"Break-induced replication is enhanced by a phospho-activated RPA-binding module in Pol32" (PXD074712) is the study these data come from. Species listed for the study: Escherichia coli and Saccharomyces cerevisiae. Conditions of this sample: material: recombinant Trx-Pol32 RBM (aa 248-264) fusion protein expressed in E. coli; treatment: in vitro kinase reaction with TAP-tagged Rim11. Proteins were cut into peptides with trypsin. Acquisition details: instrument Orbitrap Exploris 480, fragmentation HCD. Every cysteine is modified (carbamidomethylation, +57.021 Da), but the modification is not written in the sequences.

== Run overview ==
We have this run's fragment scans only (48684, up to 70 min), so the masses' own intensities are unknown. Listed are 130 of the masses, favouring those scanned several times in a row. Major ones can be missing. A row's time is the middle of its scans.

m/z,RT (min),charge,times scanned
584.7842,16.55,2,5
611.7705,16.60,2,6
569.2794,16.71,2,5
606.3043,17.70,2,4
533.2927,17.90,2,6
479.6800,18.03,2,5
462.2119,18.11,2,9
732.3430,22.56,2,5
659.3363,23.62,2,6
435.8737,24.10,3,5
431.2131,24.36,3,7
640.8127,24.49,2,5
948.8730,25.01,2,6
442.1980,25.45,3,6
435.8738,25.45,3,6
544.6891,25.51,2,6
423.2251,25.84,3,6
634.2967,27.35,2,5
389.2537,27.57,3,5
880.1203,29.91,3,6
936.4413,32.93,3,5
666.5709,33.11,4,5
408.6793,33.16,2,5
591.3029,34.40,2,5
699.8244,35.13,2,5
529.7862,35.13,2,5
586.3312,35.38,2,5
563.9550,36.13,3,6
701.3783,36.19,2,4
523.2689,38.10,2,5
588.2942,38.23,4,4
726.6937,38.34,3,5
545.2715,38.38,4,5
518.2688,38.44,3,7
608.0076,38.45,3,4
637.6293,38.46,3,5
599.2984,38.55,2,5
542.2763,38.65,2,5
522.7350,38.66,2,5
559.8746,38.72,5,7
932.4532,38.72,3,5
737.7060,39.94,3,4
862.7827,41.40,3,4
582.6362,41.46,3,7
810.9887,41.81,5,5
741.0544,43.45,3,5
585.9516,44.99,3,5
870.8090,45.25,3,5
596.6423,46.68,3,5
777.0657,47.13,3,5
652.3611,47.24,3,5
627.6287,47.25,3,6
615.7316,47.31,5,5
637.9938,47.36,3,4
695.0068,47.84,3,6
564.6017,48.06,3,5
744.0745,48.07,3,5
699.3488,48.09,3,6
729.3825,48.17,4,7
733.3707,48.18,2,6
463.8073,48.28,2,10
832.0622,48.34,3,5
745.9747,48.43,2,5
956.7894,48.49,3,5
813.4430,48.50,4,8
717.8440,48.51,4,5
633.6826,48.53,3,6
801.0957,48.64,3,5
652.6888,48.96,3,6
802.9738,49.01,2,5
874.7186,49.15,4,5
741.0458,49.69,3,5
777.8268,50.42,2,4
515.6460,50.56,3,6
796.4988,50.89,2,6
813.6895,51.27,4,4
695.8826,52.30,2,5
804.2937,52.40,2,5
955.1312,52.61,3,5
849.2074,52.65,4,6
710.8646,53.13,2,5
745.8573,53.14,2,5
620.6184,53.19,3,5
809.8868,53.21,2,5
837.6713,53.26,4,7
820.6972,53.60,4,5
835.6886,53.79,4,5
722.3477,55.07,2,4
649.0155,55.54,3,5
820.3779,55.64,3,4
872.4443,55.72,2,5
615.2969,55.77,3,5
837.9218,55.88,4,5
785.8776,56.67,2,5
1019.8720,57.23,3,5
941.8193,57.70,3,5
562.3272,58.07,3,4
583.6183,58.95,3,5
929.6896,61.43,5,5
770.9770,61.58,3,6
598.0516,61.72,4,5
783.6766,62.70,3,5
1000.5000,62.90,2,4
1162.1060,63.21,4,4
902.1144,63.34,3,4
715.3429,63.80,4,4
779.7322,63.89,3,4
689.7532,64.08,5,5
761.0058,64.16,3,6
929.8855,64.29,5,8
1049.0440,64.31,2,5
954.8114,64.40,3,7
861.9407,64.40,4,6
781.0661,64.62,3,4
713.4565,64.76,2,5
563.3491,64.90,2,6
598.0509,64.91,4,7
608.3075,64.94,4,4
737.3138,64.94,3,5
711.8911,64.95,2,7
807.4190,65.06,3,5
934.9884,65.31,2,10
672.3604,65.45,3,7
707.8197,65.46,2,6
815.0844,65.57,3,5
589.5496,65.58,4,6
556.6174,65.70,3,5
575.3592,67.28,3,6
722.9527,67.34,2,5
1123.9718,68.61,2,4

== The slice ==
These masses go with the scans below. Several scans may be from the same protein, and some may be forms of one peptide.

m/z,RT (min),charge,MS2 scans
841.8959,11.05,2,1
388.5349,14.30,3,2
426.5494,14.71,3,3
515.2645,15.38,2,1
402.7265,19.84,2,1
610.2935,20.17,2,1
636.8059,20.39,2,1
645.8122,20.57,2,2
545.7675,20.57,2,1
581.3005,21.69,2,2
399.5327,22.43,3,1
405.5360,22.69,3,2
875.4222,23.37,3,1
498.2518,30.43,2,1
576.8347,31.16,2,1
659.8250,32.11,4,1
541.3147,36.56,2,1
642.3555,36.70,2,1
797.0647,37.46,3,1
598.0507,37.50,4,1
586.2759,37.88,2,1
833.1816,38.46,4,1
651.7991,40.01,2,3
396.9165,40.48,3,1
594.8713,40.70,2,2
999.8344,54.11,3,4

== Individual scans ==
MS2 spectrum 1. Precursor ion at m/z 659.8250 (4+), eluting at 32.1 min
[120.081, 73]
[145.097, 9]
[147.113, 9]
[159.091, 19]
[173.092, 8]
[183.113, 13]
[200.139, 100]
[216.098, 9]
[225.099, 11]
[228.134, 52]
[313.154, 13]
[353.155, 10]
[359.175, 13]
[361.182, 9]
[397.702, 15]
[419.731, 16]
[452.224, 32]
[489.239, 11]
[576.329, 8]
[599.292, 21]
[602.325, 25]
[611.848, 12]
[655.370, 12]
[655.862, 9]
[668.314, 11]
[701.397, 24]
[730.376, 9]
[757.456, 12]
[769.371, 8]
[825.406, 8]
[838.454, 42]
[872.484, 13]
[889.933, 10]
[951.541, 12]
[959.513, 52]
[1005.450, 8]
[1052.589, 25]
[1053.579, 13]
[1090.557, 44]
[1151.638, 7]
Ranked matches:
- HSQVFSTAEDN(-17.03)QSAVTIHVLQGER (40%)
- HSQVFSTAEDNQ(-17.03)SAVTIHVLQGER (30%)
Protein: Chaperone protein DnaK (dnaK, P0A6Z0), if the peptide is right
Annotation (best match): 120.081 -> imm(F); 145.097 -> internal-TA-CO; 173.092 -> internal-TA; 200.139 -> internal-QV-CO; 216.098 -> internal-SQ; 225.099 -> b2; 228.134 -> internal-QV; 353.155 -> b3; 361.182 -> y3; 419.731 -> y7++; 452.224 -> b4; 489.239 -> y4; 576.329 -> y10++; 599.292 -> b5; 602.325 -> y5; 611.848 -> y11++; 655.370 -> y12++; 668.314 -> b6-H2O; 701.397 -> y6; 769.371 -> b7-H2O; 825.406 -> y15++; 838.454 -> y7; 889.933 -> y16++; 951.541 -> y8; 1052.589 -> y9; 1151.638 -> y10

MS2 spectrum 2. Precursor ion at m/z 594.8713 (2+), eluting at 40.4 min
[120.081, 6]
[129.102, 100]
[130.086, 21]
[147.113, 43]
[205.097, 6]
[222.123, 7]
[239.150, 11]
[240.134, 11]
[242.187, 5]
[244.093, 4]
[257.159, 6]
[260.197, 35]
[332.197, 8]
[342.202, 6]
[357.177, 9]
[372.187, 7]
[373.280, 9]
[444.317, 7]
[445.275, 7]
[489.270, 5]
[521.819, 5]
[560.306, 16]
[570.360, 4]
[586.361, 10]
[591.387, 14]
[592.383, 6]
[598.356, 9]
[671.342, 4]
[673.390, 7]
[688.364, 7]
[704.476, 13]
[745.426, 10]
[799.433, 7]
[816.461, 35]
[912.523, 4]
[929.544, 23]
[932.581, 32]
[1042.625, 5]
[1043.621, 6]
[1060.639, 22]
Ranked matches:
- KQDIIFAILK (99%)
Protein: Transcription termination factor Rho (rho, P0AG32)
Annotation: 120.081 -> imm(F); 129.102 -> y1-H2O; 130.086 -> y1-NH3; 147.113 -> y1; 239.150 -> b2-H2O; 240.134 -> b2-NH3; 242.187 -> y2-H2O; 244.093 -> internal-QD; 257.159 -> b2; 260.197 -> y2; 332.197 -> internal-IFA; 342.202 -> internal-DII; 357.177 -> internal-QDI; 372.187 -> b3; 373.280 -> y3; 444.317 -> y4; 489.270 -> internal-DIIF; 521.819 -> b9++; 570.360 -> a5; 586.361 -> prec-NH3++; 591.387 -> y5; 598.356 -> b5; 704.476 -> y6; 745.426 -> b6; 799.433 -> b7-NH3; 816.461 -> b7; 912.523 -> b8-NH3; 929.544 -> b8; 932.581 -> y8; 1042.625 -> b9; 1043.621 -> y9-NH3; 1060.639 -> y9

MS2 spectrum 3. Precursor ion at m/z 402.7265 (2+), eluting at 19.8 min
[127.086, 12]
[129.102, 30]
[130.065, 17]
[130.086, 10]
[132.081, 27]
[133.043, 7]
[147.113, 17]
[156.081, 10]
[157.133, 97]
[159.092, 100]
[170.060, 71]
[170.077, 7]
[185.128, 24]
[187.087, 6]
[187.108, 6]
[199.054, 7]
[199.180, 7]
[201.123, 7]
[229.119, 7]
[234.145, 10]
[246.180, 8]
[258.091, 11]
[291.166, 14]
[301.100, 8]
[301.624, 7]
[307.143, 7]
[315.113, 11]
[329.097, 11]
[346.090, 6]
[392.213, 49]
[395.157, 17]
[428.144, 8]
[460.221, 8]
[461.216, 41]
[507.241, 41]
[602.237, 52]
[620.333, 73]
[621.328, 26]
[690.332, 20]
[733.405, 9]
Ranked matches:
- ALIDTGSK (99%)
Protein: Transcription termination factor Rho (rho, P0AG32)
Annotation: 129.102 -> y1-H2O; 130.086 -> y1-NH3; 147.113 -> y1; 157.133 -> a2; 185.128 -> b2; 234.145 -> y2; 291.166 -> y3; 392.213 -> y4; 507.241 -> y5; 620.333 -> y6; 733.405 -> y7

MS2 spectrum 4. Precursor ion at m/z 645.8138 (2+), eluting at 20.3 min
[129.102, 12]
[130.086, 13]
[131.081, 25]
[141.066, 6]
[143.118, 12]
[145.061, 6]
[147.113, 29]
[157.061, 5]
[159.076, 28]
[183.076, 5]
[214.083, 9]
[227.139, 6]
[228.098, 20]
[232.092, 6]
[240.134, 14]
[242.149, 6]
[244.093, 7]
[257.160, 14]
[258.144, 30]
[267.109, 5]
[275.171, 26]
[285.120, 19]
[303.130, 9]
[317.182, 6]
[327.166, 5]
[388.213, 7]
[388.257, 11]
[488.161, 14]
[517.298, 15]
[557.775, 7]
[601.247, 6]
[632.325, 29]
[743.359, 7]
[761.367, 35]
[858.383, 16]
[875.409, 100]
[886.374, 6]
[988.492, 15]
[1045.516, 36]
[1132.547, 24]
Ranked matches:
- ASSGLNEDEIQK (99%)
Protein: Chaperone protein DnaK (dnaK, P0A6Z0)
Annotation: 129.102 -> y1-H2O; 130.086 -> y1-NH3; 131.081 -> a2; 141.066 -> b2-H2O; 145.061 -> internal-SG; 147.113 -> y1; 159.076 -> b2; 214.083 -> internal-SSG-H2O; 228.098 -> b3-H2O; 232.092 -> internal-SSG; 242.149 -> internal-IQ; 244.093 -> internal-NE; 257.160 -> y2-H2O; 258.144 -> y2-NH3; 275.171 -> y2; 285.120 -> b4-H2O; 303.130 -> b4; 388.257 -> y3; 488.161 -> internal-NEDE; 517.298 -> y4; 557.775 -> y10-H2O++; 632.325 -> y5; 743.359 -> y6-H2O; 761.367 -> y6; 858.383 -> y7-NH3; 875.409 -> y7; 988.492 -> y8; 1045.516 -> y9; 1132.547 -> y10

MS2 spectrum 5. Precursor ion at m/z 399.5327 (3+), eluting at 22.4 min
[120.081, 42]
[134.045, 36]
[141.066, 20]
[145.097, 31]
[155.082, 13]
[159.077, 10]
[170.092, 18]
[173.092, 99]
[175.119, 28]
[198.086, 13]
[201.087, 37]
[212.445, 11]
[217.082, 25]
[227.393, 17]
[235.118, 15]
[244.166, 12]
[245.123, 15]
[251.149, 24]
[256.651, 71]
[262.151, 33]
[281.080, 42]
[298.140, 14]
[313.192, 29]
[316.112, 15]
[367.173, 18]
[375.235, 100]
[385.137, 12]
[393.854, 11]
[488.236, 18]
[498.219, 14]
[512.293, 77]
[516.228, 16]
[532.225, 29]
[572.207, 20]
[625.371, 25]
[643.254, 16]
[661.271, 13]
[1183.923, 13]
Ranked matches:
- GTGNME(-18.01)LHLSR (65%)
- GT(-18.01)GNMELHLSR (15%)
Protein: Transcription termination factor Rho (rho, P0AG32), if the peptide is right
Annotation (best match): 141.066 -> b2-H2O; 159.077 -> b2; 175.119 -> y1; 198.086 -> b3-H2O; 245.123 -> y2-NH3; 251.149 -> internal-LH; 256.651 -> y4++; 262.151 -> y2; 313.192 -> y5++; 375.235 -> y3; 393.854 -> prec-NH3+++; 512.293 -> y4; 572.207 -> b6; 625.371 -> y5

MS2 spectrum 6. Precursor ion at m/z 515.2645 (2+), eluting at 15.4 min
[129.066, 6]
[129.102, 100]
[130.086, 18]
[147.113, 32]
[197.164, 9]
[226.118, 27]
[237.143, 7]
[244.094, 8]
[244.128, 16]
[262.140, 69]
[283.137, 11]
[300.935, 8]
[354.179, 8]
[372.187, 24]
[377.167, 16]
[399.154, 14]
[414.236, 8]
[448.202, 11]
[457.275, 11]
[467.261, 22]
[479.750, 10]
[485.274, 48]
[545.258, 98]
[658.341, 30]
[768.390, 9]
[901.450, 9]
Ranked matches:
- AGDKLPADDK (99%)
Protein: Chaperone protein DnaK (dnaK, P0A6Z0)
Annotation: 129.066 -> b2; 129.102 -> y1-H2O; 130.086 -> y1-NH3; 147.113 -> y1; 244.094 -> b3; 244.128 -> y2-H2O; 262.140 -> y2; 354.179 -> b4-H2O; 372.187 -> b4; 377.167 -> y3; 399.154 -> internal-PADD; 414.236 -> internal-GDKL; 448.202 -> y4; 457.275 -> a5; 467.261 -> b5-H2O; 479.750 -> y9++; 485.274 -> b5; 545.258 -> y5; 658.341 -> y6; 768.390 -> b8

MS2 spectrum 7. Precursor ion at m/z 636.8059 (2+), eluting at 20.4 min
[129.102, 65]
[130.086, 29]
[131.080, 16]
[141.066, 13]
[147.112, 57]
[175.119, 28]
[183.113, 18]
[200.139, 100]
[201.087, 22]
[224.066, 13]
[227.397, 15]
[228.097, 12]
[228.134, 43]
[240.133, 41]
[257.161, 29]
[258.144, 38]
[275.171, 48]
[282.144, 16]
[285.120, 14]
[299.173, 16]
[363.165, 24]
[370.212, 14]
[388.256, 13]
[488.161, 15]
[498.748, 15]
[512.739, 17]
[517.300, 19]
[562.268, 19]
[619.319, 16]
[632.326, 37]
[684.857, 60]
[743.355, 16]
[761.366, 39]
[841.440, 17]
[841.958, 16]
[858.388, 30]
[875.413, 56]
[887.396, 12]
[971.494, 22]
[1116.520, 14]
Relative to scan 4, the neutral mass is about 18.02 Da lighter. The peaks in common include scan 4's y1, y2, y3, y4, y5, y6 and y7. Moved by the same mass: that scan's b2 to 141.066, b4 to 285.120.
Ranked matches:
- AS(-18.01)SGLNEDEIQK (70%)
- ASS(-18.01)GLNEDEIQK (15%)
Protein: Chaperone protein DnaK (dnaK, P0A6Z0)
Annotation (best match): 129.102 -> y1-H2O; 130.086 -> y1-NH3; 141.066 -> b2; 147.112 -> y1; 228.097 -> b3; 257.161 -> y2-H2O; 258.144 -> y2-NH3; 275.171 -> y2; 285.120 -> b4; 388.256 -> y3; 488.161 -> internal-NEDE; 517.300 -> y4; 632.326 -> y5; 743.355 -> y6-H2O; 761.366 -> y6; 858.388 -> y7-NH3; 875.413 -> y7

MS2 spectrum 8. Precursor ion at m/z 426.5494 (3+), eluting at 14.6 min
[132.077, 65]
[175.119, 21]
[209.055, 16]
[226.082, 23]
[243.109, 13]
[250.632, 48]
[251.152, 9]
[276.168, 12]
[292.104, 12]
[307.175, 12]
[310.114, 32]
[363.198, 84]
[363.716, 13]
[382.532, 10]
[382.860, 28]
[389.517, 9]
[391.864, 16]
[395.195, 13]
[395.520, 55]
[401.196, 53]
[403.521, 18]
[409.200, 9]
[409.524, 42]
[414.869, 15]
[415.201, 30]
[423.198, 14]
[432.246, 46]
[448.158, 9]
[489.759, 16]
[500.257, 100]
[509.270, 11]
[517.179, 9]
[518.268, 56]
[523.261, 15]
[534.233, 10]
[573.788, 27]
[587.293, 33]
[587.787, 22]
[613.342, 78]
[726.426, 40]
Ranked matches:
- NQGDHLLHSTR (99%)
Protein: Chaperone protein DnaK (dnaK, P0A6Z0)
Annotation: 175.119 -> y1; 226.082 -> b2-NH3; 243.109 -> b2; 250.632 -> y4++; 251.152 -> internal-HL; 276.168 -> y2; 307.175 -> y5++; 310.114 -> internal-GDH; 363.198 -> y3; 363.716 -> y6++; 423.198 -> internal-GDHL; 432.246 -> y7++; 489.759 -> y8++; 500.257 -> y4; 509.270 -> y9-H2O++; 518.268 -> y9++; 573.788 -> y10-NH3++; 613.342 -> y5; 726.426 -> y6

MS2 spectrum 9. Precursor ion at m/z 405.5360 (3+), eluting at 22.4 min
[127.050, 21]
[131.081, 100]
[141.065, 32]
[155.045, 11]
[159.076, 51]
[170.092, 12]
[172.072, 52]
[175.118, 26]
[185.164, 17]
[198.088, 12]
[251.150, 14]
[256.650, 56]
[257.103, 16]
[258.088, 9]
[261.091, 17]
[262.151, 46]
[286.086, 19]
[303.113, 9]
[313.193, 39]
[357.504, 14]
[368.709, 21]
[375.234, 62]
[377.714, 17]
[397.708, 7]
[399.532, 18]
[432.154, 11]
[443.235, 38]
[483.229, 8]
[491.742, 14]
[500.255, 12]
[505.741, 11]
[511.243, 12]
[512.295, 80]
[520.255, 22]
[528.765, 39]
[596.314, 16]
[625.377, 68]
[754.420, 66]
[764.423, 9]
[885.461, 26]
Ranked matches:
- GTGNMELHLSR (99%)
Protein: Transcription termination factor Rho (rho, P0AG32)
Annotation: 131.081 -> a2; 141.065 -> b2-H2O; 159.076 -> b2; 172.072 -> internal-GN; 175.118 -> y1; 198.088 -> b3-H2O; 251.150 -> internal-LH; 256.650 -> y4++; 261.091 -> internal-ME; 262.151 -> y2; 303.113 -> internal-GNM; 313.193 -> y5++; 368.709 -> y6-H2O++; 375.234 -> y3; 377.714 -> y6++; 399.532 -> prec-H2O+++; 432.154 -> internal-GNME; 443.235 -> y7++; 491.742 -> y8-NH3++; 500.255 -> y8++; 512.295 -> y4; 520.255 -> y9-NH3++; 528.765 -> y9++; 625.377 -> y5; 754.420 -> y6; 885.461 -> y7

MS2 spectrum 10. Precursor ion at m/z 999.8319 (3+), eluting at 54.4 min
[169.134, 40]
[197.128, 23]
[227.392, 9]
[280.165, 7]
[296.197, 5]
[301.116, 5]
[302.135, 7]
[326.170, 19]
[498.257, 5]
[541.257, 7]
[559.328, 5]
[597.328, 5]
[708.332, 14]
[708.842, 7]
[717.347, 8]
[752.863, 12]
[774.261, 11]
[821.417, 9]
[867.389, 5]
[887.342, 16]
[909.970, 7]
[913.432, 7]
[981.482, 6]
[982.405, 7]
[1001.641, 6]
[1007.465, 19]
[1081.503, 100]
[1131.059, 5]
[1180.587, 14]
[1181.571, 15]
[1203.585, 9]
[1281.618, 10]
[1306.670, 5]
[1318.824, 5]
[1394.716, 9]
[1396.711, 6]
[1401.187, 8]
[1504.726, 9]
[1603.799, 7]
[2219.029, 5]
Ranked matches:
- KTAEDYLGEPVTEAVITVPAYFNDAQR (90%)
Protein: Chaperone protein DnaK (dnaK, P0A6Z0)
Annotation: 169.134 -> internal-PV-CO; 197.128 -> internal-PV; 301.116 -> internal-NDA; 302.135 -> internal-TAE; 326.170 -> internal-EPV; 498.257 -> internal-PVTEA; 541.257 -> y9++; 597.328 -> internal-PVTEAV; 708.332 -> b6; 708.842 -> b13-NH3++; 717.347 -> b13++; 752.863 -> b14++; 821.417 -> b7; 913.432 -> y7; 1007.465 -> b9; 1081.503 -> y9; 1180.587 -> y10; 1203.585 -> b11; 1281.618 -> y11; 1394.716 -> y12; 1504.726 -> b14; 1603.799 -> b15

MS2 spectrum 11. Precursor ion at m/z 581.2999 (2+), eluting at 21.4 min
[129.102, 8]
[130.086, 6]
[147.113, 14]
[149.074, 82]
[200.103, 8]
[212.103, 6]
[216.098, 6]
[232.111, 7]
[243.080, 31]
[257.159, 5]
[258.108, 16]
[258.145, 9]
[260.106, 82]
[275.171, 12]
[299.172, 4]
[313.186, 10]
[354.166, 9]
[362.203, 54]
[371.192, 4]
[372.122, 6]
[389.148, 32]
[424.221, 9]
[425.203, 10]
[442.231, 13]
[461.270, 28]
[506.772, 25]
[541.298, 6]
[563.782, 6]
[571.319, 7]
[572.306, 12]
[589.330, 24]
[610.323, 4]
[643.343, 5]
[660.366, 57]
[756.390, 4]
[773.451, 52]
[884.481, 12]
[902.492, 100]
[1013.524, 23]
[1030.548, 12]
Ranked matches:
- MQELAQVSQK (99%)
Protein: Chaperone protein DnaK (dnaK, P0A6Z0)
Annotation: 129.102 -> y1-H2O; 130.086 -> y1-NH3; 147.113 -> y1; 200.103 -> internal-AQ; 216.098 -> internal-SQ; 232.111 -> a2; 243.080 -> b2-NH3; 257.159 -> y2-H2O; 258.108 -> internal-QE; 258.145 -> y2-NH3; 260.106 -> b2; 275.171 -> y2; 299.172 -> internal-AQV; 313.186 -> internal-LAQ; 362.203 -> y3; 371.192 -> internal-QEL; 372.122 -> b3-NH3; 389.148 -> b3; 442.231 -> internal-QELA; 461.270 -> y4; 506.772 -> y9-H2O++; 571.319 -> y5-H2O; 589.330 -> y5; 643.343 -> y6-NH3; 660.366 -> y6; 773.451 -> y7; 884.481 -> y8-H2O; 902.492 -> y8; 1013.524 -> y9-NH3; 1030.548 -> y9

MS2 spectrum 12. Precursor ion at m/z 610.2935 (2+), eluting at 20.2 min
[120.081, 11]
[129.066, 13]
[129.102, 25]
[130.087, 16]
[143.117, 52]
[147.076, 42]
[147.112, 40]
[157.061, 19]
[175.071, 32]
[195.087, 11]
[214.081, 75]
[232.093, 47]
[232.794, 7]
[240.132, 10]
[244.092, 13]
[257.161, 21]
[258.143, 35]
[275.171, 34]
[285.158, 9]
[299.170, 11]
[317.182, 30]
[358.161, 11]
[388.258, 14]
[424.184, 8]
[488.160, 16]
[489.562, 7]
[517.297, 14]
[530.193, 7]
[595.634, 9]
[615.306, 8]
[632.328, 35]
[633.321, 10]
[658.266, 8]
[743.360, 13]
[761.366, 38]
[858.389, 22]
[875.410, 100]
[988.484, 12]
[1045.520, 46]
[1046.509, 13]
Against scan 4, the neutral mass is about 71.04 Da lighter. Recurring here: that scan's y2, y3, y4, y5, y6, y7, y8 and y9. Moved by the same mass: that scan's b4 to 232.093 (b3 here).
Ranked matches:
- SSGLNEDEIQK (99%)
Protein: Chaperone protein DnaK (dnaK, P0A6Z0)
Annotation: 129.102 -> y1-H2O; 130.087 -> y1-NH3; 147.076 -> a2; 147.112 -> y1; 157.061 -> b2-H2O; 175.071 -> b2; 214.081 -> b3-H2O; 232.093 -> b3; 244.092 -> internal-NE; 257.161 -> y2-H2O; 258.143 -> y2-NH3; 275.171 -> y2; 358.161 -> internal-DEI; 388.258 -> y3; 488.160 -> internal-NEDE; 517.297 -> y4; 632.328 -> y5; 743.360 -> y6-H2O; 761.366 -> y6; 858.389 -> y7-NH3; 875.410 -> y7; 988.484 -> y8; 1045.520 -> y9

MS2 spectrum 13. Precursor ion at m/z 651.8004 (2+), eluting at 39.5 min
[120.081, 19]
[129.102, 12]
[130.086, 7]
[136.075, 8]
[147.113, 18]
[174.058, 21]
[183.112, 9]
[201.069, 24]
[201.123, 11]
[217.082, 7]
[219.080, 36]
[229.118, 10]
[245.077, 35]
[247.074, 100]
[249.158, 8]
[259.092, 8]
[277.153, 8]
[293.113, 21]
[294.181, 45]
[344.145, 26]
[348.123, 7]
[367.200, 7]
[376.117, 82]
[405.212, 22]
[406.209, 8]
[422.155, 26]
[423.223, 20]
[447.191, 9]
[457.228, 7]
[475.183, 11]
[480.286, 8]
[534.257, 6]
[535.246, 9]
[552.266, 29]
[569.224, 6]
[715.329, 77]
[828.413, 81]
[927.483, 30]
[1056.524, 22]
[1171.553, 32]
Ranked matches:
- MDEVIYEEFK (99%)
Protein: Transcription termination factor Rho (rho, P0AG32)
Annotation: 120.081 -> imm(F); 129.102 -> y1-H2O; 130.086 -> y1-NH3; 136.075 -> imm(Y); 147.113 -> y1; 201.123 -> internal-EV-CO; 217.082 -> internal-DE-CO; 219.080 -> a2; 229.118 -> internal-EV; 245.077 -> internal-DE; 247.074 -> b2; 259.092 -> internal-EE; 277.153 -> y2-NH3; 293.113 -> internal-YE; 294.181 -> y2; 344.145 -> internal-DEV; 348.123 -> a3; 376.117 -> b3; 405.212 -> y3-H2O; 422.155 -> internal-YEE; 423.223 -> y3; 447.191 -> a4; 457.228 -> internal-DEVI; 475.183 -> b4; 534.257 -> y4-H2O; 552.266 -> y4; 569.224 -> internal-YEEF; 715.329 -> y5; 828.413 -> y6; 927.483 -> y7; 1056.524 -> y8; 1171.553 -> y9

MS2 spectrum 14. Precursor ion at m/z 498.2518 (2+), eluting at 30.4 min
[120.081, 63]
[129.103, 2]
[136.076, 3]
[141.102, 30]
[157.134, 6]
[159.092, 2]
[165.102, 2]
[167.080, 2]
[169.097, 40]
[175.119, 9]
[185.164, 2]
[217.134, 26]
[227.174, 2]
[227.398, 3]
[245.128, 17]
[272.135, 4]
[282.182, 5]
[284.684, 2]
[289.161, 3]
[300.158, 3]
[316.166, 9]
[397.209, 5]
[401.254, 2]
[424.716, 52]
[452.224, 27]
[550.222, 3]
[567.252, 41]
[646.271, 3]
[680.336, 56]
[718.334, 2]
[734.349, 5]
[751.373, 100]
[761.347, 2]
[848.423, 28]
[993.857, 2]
Ranked matches:
- FPAIDYNR (99%)
Protein: Transcription termination factor Rho (rho, P0AG32)
Annotation: 120.081 -> imm(F); 136.076 -> imm(Y); 141.102 -> internal-PA-CO; 169.097 -> internal-PA; 175.119 -> y1; 217.134 -> a2; 245.128 -> b2; 272.135 -> y2-NH3; 282.182 -> internal-PAI; 289.161 -> y2; 316.166 -> b3; 397.209 -> internal-PAID; 424.716 -> y7++; 452.224 -> y3; 550.222 -> y4-NH3; 567.252 -> y4; 680.336 -> y5; 734.349 -> y6-NH3; 751.373 -> y6; 848.423 -> y7

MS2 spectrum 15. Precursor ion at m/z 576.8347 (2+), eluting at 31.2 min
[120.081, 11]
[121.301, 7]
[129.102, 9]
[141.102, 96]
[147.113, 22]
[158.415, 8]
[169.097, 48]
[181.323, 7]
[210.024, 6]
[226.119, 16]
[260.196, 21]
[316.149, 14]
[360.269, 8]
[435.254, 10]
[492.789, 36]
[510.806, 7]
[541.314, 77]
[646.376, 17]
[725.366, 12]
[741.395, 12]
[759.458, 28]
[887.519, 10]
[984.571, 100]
Ranked matches:
- APPQISAEVLK (99%)
Protein: Chaperone protein DnaK (dnaK, P0A6Z0)
Annotation: 129.102 -> y1-H2O; 141.102 -> a2; 147.113 -> y1; 169.097 -> b2; 226.119 -> internal-PQ; 260.196 -> y2; 435.254 -> y8-H2O++; 492.789 -> y9++; 541.314 -> y10++; 646.376 -> y6; 759.458 -> y7; 887.519 -> y8; 984.571 -> y9

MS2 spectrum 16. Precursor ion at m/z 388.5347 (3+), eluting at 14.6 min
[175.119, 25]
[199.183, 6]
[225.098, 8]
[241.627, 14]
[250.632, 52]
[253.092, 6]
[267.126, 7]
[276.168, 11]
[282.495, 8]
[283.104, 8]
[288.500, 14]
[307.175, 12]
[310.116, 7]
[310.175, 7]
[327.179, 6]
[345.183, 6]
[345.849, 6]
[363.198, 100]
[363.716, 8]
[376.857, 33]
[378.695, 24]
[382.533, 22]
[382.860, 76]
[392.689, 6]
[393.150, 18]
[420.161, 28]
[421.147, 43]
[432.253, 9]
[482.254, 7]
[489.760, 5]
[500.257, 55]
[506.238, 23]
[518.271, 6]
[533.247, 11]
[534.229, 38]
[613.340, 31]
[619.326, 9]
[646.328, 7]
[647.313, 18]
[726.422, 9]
Relative to scan 8, this peptide measures about 114.04 Da lighter. Recurring here: scan 8's y4++, y5, y5++, y6, y6++, y7++, y8++ and y9++.
Ranked matches:
- QGDHLLHSTR (99%)
Protein: Chaperone protein DnaK (dnaK, P0A6Z0)
Annotation: 175.119 -> y1; 225.098 -> internal-HS; 241.627 -> y4-H2O++; 250.632 -> y4++; 253.092 -> internal-DH; 267.126 -> b5-H2O++; 276.168 -> y2; 283.104 -> b3-H2O; 288.500 -> y7+++; 307.175 -> y5++; 310.116 -> internal-GDH; 345.183 -> y3-H2O; 345.849 -> y9+++; 363.198 -> y3; 363.716 -> y6++; 382.533 -> prec-H2O+++; 382.860 -> prec-NH3+++; 392.689 -> b7-NH3++; 420.161 -> b4-H2O; 421.147 -> b4-NH3; 432.253 -> y7++; 482.254 -> y4-H2O; 489.760 -> y8++; 500.257 -> y4; 518.271 -> y9++; 533.247 -> b5-H2O; 534.229 -> b5-NH3; 613.340 -> y5; 646.328 -> b6-H2O; 647.313 -> b6-NH3; 726.422 -> y6

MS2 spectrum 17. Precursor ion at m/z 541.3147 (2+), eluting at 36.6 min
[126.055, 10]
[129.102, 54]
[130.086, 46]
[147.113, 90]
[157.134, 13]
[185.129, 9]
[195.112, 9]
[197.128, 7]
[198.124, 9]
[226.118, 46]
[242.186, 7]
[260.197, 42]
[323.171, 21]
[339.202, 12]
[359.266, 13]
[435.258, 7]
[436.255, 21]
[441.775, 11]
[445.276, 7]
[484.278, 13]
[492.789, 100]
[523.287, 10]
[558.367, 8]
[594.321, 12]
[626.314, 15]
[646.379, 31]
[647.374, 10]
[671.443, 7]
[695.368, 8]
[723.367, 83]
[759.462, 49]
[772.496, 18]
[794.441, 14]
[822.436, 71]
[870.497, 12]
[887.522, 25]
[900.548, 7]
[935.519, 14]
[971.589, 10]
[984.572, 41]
Against scan 15, the neutral mass is about 71.04 Da lighter. The peaks in common include that scan's y1, y2, y6, y7, y8, y9 and y9++.
Ranked matches:
- PPQISAEVLK (99%)
Protein: Chaperone protein DnaK (dnaK, P0A6Z0)
Annotation: 129.102 -> y1-H2O; 130.086 -> y1-NH3; 147.113 -> y1; 195.112 -> b2; 198.124 -> internal-PQ-CO; 226.118 -> internal-PQ; 242.186 -> y2-H2O; 260.197 -> y2; 323.171 -> b3; 339.202 -> internal-PQI; 359.266 -> y3; 435.258 -> y8-H2O++; 436.255 -> b4; 484.278 -> y9-NH3++; 492.789 -> y9++; 523.287 -> b5; 594.321 -> b6; 626.314 -> internal-PQISAE; 646.379 -> y6; 695.368 -> a7; 723.367 -> b7; 759.462 -> y7; 794.441 -> a8; 822.436 -> b8; 870.497 -> y8-NH3; 887.522 -> y8; 935.519 -> b9; 984.572 -> y9

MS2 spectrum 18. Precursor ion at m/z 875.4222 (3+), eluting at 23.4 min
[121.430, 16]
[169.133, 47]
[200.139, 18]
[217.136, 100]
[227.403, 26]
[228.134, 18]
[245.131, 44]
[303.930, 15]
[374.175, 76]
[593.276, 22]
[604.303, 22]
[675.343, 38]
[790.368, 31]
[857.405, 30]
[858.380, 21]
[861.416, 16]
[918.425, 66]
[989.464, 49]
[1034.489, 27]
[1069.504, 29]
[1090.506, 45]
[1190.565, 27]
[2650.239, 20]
Ranked matches:
- LMEIAQQQHAQQQTAGADASANNAK (90%)
Protein: Chaperone protein DnaK (dnaK, P0A6Z0)
Annotation: 200.139 -> y2-H2O; 217.136 -> a2; 245.131 -> b2; 374.175 -> b3; 604.303 -> y6; 675.343 -> y7; 790.368 -> y8; 861.416 -> y9; 918.425 -> y10; 989.464 -> y11; 1069.504 -> y21++; 1090.506 -> y12; 1190.565 -> y23++

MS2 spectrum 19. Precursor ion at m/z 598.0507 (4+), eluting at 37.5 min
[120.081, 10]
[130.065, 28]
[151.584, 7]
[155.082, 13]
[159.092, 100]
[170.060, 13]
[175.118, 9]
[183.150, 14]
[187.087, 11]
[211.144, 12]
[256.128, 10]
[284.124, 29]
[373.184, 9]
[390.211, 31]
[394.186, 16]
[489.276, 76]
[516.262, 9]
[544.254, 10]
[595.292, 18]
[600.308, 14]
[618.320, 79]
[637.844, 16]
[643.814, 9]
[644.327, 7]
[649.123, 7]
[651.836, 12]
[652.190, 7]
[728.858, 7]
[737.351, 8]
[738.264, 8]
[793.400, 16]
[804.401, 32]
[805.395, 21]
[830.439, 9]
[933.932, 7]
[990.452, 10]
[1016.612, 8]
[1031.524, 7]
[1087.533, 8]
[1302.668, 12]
Ranked matches:
- ASPHDDDKPILLPGEWEVNTR (99%)
Protein: Hydroxycarboxylate dehydrogenase B (hcxB, P58409)
Annotation: 155.082 -> internal-PG; 159.092 -> imm(W); 175.118 -> y1; 183.150 -> internal-PI-CO; 211.144 -> internal-PI; 256.128 -> b3; 284.124 -> internal-PGE; 373.184 -> y3-NH3; 390.211 -> y3; 394.186 -> y6-NH3++; 489.276 -> y4; 544.254 -> y9++; 595.292 -> b11++; 600.308 -> y5-H2O; 618.320 -> y5; 651.836 -> b12++; 738.264 -> b7; 793.400 -> b15++; 804.401 -> y6; 990.452 -> y8; 1087.533 -> y9; 1302.668 -> b12

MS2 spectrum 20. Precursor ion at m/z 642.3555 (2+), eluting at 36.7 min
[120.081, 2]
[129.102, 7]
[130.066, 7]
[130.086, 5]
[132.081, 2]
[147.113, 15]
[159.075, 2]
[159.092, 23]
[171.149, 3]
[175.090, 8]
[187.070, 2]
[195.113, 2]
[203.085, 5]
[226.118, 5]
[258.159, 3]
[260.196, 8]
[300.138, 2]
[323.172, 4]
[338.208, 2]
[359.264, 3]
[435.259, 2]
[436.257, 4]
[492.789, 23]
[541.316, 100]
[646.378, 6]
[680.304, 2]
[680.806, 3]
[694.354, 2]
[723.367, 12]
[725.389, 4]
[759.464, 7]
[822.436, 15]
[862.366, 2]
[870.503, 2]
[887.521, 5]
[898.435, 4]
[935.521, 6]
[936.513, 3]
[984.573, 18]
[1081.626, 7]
Compared with scan 15, the neutral mass is about 131.04 Da heavier. The peaks in common include that scan's y1, y2, y6, y7, y8, y9, y9++ and y10++. Moved by the same mass: that scan's b2 to 300.138 (b3 here).
Ranked matches:
- MAPPQISAEVLK (99%)
Protein: Chaperone protein DnaK (dnaK, P0A6Z0)
Annotation: 129.102 -> y1-H2O; 130.086 -> y1-NH3; 147.113 -> y1; 159.075 -> internal-SA; 175.090 -> a2; 195.113 -> internal-PP; 203.085 -> b2; 226.118 -> internal-PQ; 260.196 -> y2; 300.138 -> b3; 323.172 -> internal-PPQ; 359.264 -> y3; 435.259 -> y8-H2O++; 436.257 -> internal-PPQI; 492.789 -> y9++; 541.316 -> y10++; 646.378 -> y6; 759.464 -> y7; 887.521 -> y8; 984.573 -> y9; 1081.626 -> y10

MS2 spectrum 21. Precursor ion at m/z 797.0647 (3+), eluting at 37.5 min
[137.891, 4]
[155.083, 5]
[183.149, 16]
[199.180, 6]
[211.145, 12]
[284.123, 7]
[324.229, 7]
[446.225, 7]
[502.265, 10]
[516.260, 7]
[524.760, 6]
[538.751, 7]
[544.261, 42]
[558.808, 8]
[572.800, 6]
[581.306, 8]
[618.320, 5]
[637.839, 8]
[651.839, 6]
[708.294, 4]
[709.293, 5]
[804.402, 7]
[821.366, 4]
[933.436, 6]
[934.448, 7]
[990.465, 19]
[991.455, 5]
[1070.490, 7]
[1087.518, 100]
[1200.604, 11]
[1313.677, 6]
The same neutral mass as scan 19, in a different charge state and at about the same time. Recurring here: scan 19's b12++, y5, y6, y8, y9 and y9++.
Ranked matches:
- ASPHDDDKPILLPGEWEVNTR (90%)
Protein: Hydroxycarboxylate dehydrogenase B (hcxB, P58409)
Annotation: 155.083 -> internal-PG; 183.149 -> internal-PI-CO; 211.145 -> internal-PI; 284.123 -> internal-PGE; 324.229 -> internal-PIL; 538.751 -> b10++; 544.261 -> y9++; 618.320 -> y5; 651.839 -> b12++; 708.294 -> internal-PHDDDK; 804.402 -> y6; 933.436 -> y7; 990.465 -> y8; 1070.490 -> y9-NH3; 1087.518 -> y9; 1200.604 -> y10; 1313.677 -> y11

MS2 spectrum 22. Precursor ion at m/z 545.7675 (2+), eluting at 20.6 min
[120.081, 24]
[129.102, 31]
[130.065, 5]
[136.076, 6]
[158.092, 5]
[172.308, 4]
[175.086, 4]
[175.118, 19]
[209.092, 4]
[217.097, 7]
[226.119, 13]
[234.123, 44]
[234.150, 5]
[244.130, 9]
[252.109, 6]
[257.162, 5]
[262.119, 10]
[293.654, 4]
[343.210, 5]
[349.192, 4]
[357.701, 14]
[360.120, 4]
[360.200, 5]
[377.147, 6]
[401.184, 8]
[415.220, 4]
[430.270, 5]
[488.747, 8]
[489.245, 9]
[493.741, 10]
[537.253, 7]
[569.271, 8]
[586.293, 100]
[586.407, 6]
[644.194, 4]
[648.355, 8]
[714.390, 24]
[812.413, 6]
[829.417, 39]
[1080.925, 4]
Ranked matches:
- NFDKPENAR (99%)
Protein: Transcription termination factor Rho (rho, P0AG32)
Annotation: 120.081 -> imm(F); 158.092 -> y1-NH3; 175.118 -> y1; 234.123 -> a2; 244.130 -> internal-DK; 262.119 -> b2; 293.654 -> y5++; 357.701 -> y6++; 360.120 -> b3-NH3; 360.200 -> y3; 377.147 -> b3; 488.747 -> y8++; 489.245 -> y4; 537.253 -> prec-NH3++; 569.271 -> y5-NH3; 586.293 -> y5; 714.390 -> y6; 829.417 -> y7

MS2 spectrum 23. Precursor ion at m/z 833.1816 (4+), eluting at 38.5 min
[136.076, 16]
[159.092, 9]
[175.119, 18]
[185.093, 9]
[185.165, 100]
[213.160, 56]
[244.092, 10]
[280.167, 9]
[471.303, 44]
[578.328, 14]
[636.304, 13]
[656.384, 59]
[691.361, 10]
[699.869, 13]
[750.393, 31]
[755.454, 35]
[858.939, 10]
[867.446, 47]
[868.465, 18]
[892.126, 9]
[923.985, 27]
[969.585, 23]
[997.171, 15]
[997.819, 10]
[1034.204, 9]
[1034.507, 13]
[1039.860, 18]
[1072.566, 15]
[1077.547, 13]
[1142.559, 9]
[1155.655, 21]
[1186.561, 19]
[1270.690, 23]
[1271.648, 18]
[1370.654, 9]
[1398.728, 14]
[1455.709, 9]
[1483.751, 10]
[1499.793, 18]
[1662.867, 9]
Ranked matches:
- VLENAEGDRTTPSIIAYTQDGETLVGQPAKR (99%)
Protein: Chaperone protein DnaK (dnaK, P0A6Z0)
Annotation: 136.076 -> imm(Y); 175.119 -> y1; 185.093 -> internal-PS; 185.165 -> a2; 213.160 -> b2; 244.092 -> internal-EN; 471.303 -> y4; 578.328 -> y11++; 656.384 -> y6; 691.361 -> y13-NH3++; 699.869 -> y13++; 750.393 -> y14++; 755.454 -> y7; 858.939 -> y16-NH3++; 867.446 -> y16++; 892.126 -> y25+++; 923.985 -> y17++; 969.585 -> y9; 1039.860 -> y29+++; 1072.566 -> y20++; 1077.547 -> y30+++; 1155.655 -> y11; 1186.561 -> b11; 1270.690 -> y12; 1370.654 -> b13; 1398.728 -> y13; 1483.751 -> b14; 1499.793 -> y14; 1662.867 -> y15

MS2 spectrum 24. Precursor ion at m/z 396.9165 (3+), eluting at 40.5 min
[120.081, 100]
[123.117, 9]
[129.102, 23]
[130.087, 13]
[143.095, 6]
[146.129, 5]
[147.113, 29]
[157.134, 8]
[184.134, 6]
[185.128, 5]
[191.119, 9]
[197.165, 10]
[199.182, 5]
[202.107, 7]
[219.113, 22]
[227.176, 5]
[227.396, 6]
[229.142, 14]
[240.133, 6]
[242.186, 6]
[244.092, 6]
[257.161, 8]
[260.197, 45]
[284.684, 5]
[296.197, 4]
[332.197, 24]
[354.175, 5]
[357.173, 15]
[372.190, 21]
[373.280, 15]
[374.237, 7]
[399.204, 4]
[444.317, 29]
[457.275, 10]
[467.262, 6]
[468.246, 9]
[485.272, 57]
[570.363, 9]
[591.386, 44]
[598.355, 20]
Same neutral mass as scan 2, in a different charge state and at about the same time. The peaks in common include scan 2's b2, b3, b5, y1, y2, y3, y4 and y5.
Ranked matches:
- KQDIIFAILK (99%)
Protein: Transcription termination factor Rho (rho, P0AG32)
Annotation: 120.081 -> b2-H2O++; 129.102 -> y1-H2O; 130.087 -> y1-NH3; 147.113 -> y1; 157.134 -> internal-AI-CO; 185.128 -> internal-AI; 191.119 -> internal-FA-CO; 199.182 -> internal-II-CO; 219.113 -> internal-FA; 227.176 -> internal-II; 240.133 -> b2-NH3; 242.186 -> y2-H2O; 244.092 -> internal-QD; 257.161 -> b2; 260.197 -> y2; 296.197 -> y5++; 332.197 -> internal-IFA; 354.175 -> b3-H2O; 372.190 -> b3; 373.280 -> y3; 444.317 -> y4; 457.275 -> a4; 467.262 -> b4-H2O; 468.246 -> b4-NH3; 485.272 -> b4; 570.363 -> a5; 591.386 -> y5; 598.355 -> b5

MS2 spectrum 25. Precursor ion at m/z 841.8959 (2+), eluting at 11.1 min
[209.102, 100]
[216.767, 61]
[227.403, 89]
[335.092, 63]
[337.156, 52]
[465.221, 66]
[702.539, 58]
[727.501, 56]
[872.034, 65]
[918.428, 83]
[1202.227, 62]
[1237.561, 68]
Ranked matches:
- HAQQQTAGADASANNAK (90%)
Protein: Chaperone protein DnaK (dnaK, P0A6Z0)
Annotation: 209.102 -> b2; 337.156 -> b3; 465.221 -> b4; 918.428 -> y10; 1237.561 -> b13

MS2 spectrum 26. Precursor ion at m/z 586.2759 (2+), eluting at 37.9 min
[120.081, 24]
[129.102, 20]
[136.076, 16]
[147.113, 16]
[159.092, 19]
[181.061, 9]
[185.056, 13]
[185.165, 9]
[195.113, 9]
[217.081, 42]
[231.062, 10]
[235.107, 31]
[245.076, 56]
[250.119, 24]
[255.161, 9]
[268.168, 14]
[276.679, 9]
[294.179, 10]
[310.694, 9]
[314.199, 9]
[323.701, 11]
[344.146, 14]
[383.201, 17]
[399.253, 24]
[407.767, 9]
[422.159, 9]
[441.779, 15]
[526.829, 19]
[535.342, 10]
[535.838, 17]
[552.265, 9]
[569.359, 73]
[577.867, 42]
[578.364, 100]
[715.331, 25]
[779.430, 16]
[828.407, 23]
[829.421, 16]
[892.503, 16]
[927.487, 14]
Against scan 13, the neutral mass is about 131.05 Da lighter. The peaks in common include scan 13's y1, y2, y4, y5, y6 and y7.
Ranked matches:
- DEVIYEEFK (90%)
Protein: Transcription termination factor Rho (rho, P0AG32)
Annotation: 120.081 -> imm(F); 129.102 -> y1-H2O; 136.076 -> imm(Y); 147.113 -> y1; 217.081 -> a2; 245.076 -> b2; 294.179 -> y2; 344.146 -> b3; 552.265 -> y4; 715.331 -> y5; 828.407 -> y6; 927.487 -> y7

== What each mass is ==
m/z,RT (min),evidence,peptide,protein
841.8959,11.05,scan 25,HAQQQTAGADASANNAK,dnaK
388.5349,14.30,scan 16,QGDHLLHSTR,dnaK
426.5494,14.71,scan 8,NQGDHLLHSTR,dnaK
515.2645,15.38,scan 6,AGDKLPADDK,dnaK
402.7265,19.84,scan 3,ALIDTGSK,rho
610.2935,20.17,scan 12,SSGLNEDEIQK,dnaK
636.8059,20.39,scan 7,AS(-18.01)SGLNEDEIQK (site uncertain),dnaK
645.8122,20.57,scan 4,ASSGLNEDEIQK,dnaK
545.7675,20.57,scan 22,NFDKPENAR,rho
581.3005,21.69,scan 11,MQELAQVSQK,dnaK
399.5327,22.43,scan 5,GTGNME(-18.01)LHLSR (uncertain),"rho, if the peptide is right"
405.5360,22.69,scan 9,GTGNMELHLSR,rho
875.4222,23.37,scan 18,LMEIAQQQHAQQQTAGADASANNAK,dnaK
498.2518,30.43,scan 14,FPAIDYNR,rho
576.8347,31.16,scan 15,APPQISAEVLK,dnaK
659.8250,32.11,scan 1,HSQVFSTAEDN(-17.03)QSAVTIHVLQGER (only a guess),"dnaK, if the peptide is right"
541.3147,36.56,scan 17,PPQISAEVLK,dnaK
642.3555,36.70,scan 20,MAPPQISAEVLK,dnaK
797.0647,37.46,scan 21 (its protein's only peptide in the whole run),ASPHDDDKPILLPGEWEVNTR,hcxB (rests on one peptide)
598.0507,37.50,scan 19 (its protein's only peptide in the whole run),ASPHDDDKPILLPGEWEVNTR,hcxB (rests on one peptide)
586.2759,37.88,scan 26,DEVIYEEFK,rho
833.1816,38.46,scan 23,VLENAEGDRTTPSIIAYTQDGETLVGQPAKR,dnaK
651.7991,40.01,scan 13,MDEVIYEEFK,rho
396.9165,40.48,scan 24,KQDIIFAILK,rho
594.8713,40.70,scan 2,KQDIIFAILK,rho
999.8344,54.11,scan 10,KTAEDYLGEPVTEAVITVPAYFNDAQR,dnaK

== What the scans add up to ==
- Scans 2, 3, 9, 13, 14, 22, 24 and 26: 7 peptides of Transcription termination factor Rho (rho, P0AG32). These scans cover residues 31-40, 120-128, 319-347 and 355-362 of its 419 residues. Scan 5 may belong here too.
- Scans 4, 6, 7, 8, 10, 11, 12, 15, 16, 17, 18, 20, 23 and 25: 13 peptides of Chaperone protein DnaK (dnaK, P0A6Z0). These scans cover residues 26-56, 110-121, 125-151, 503-514, 537-547, 553-562 and 588-622 of its 638 residues. Scan 1 may belong here too.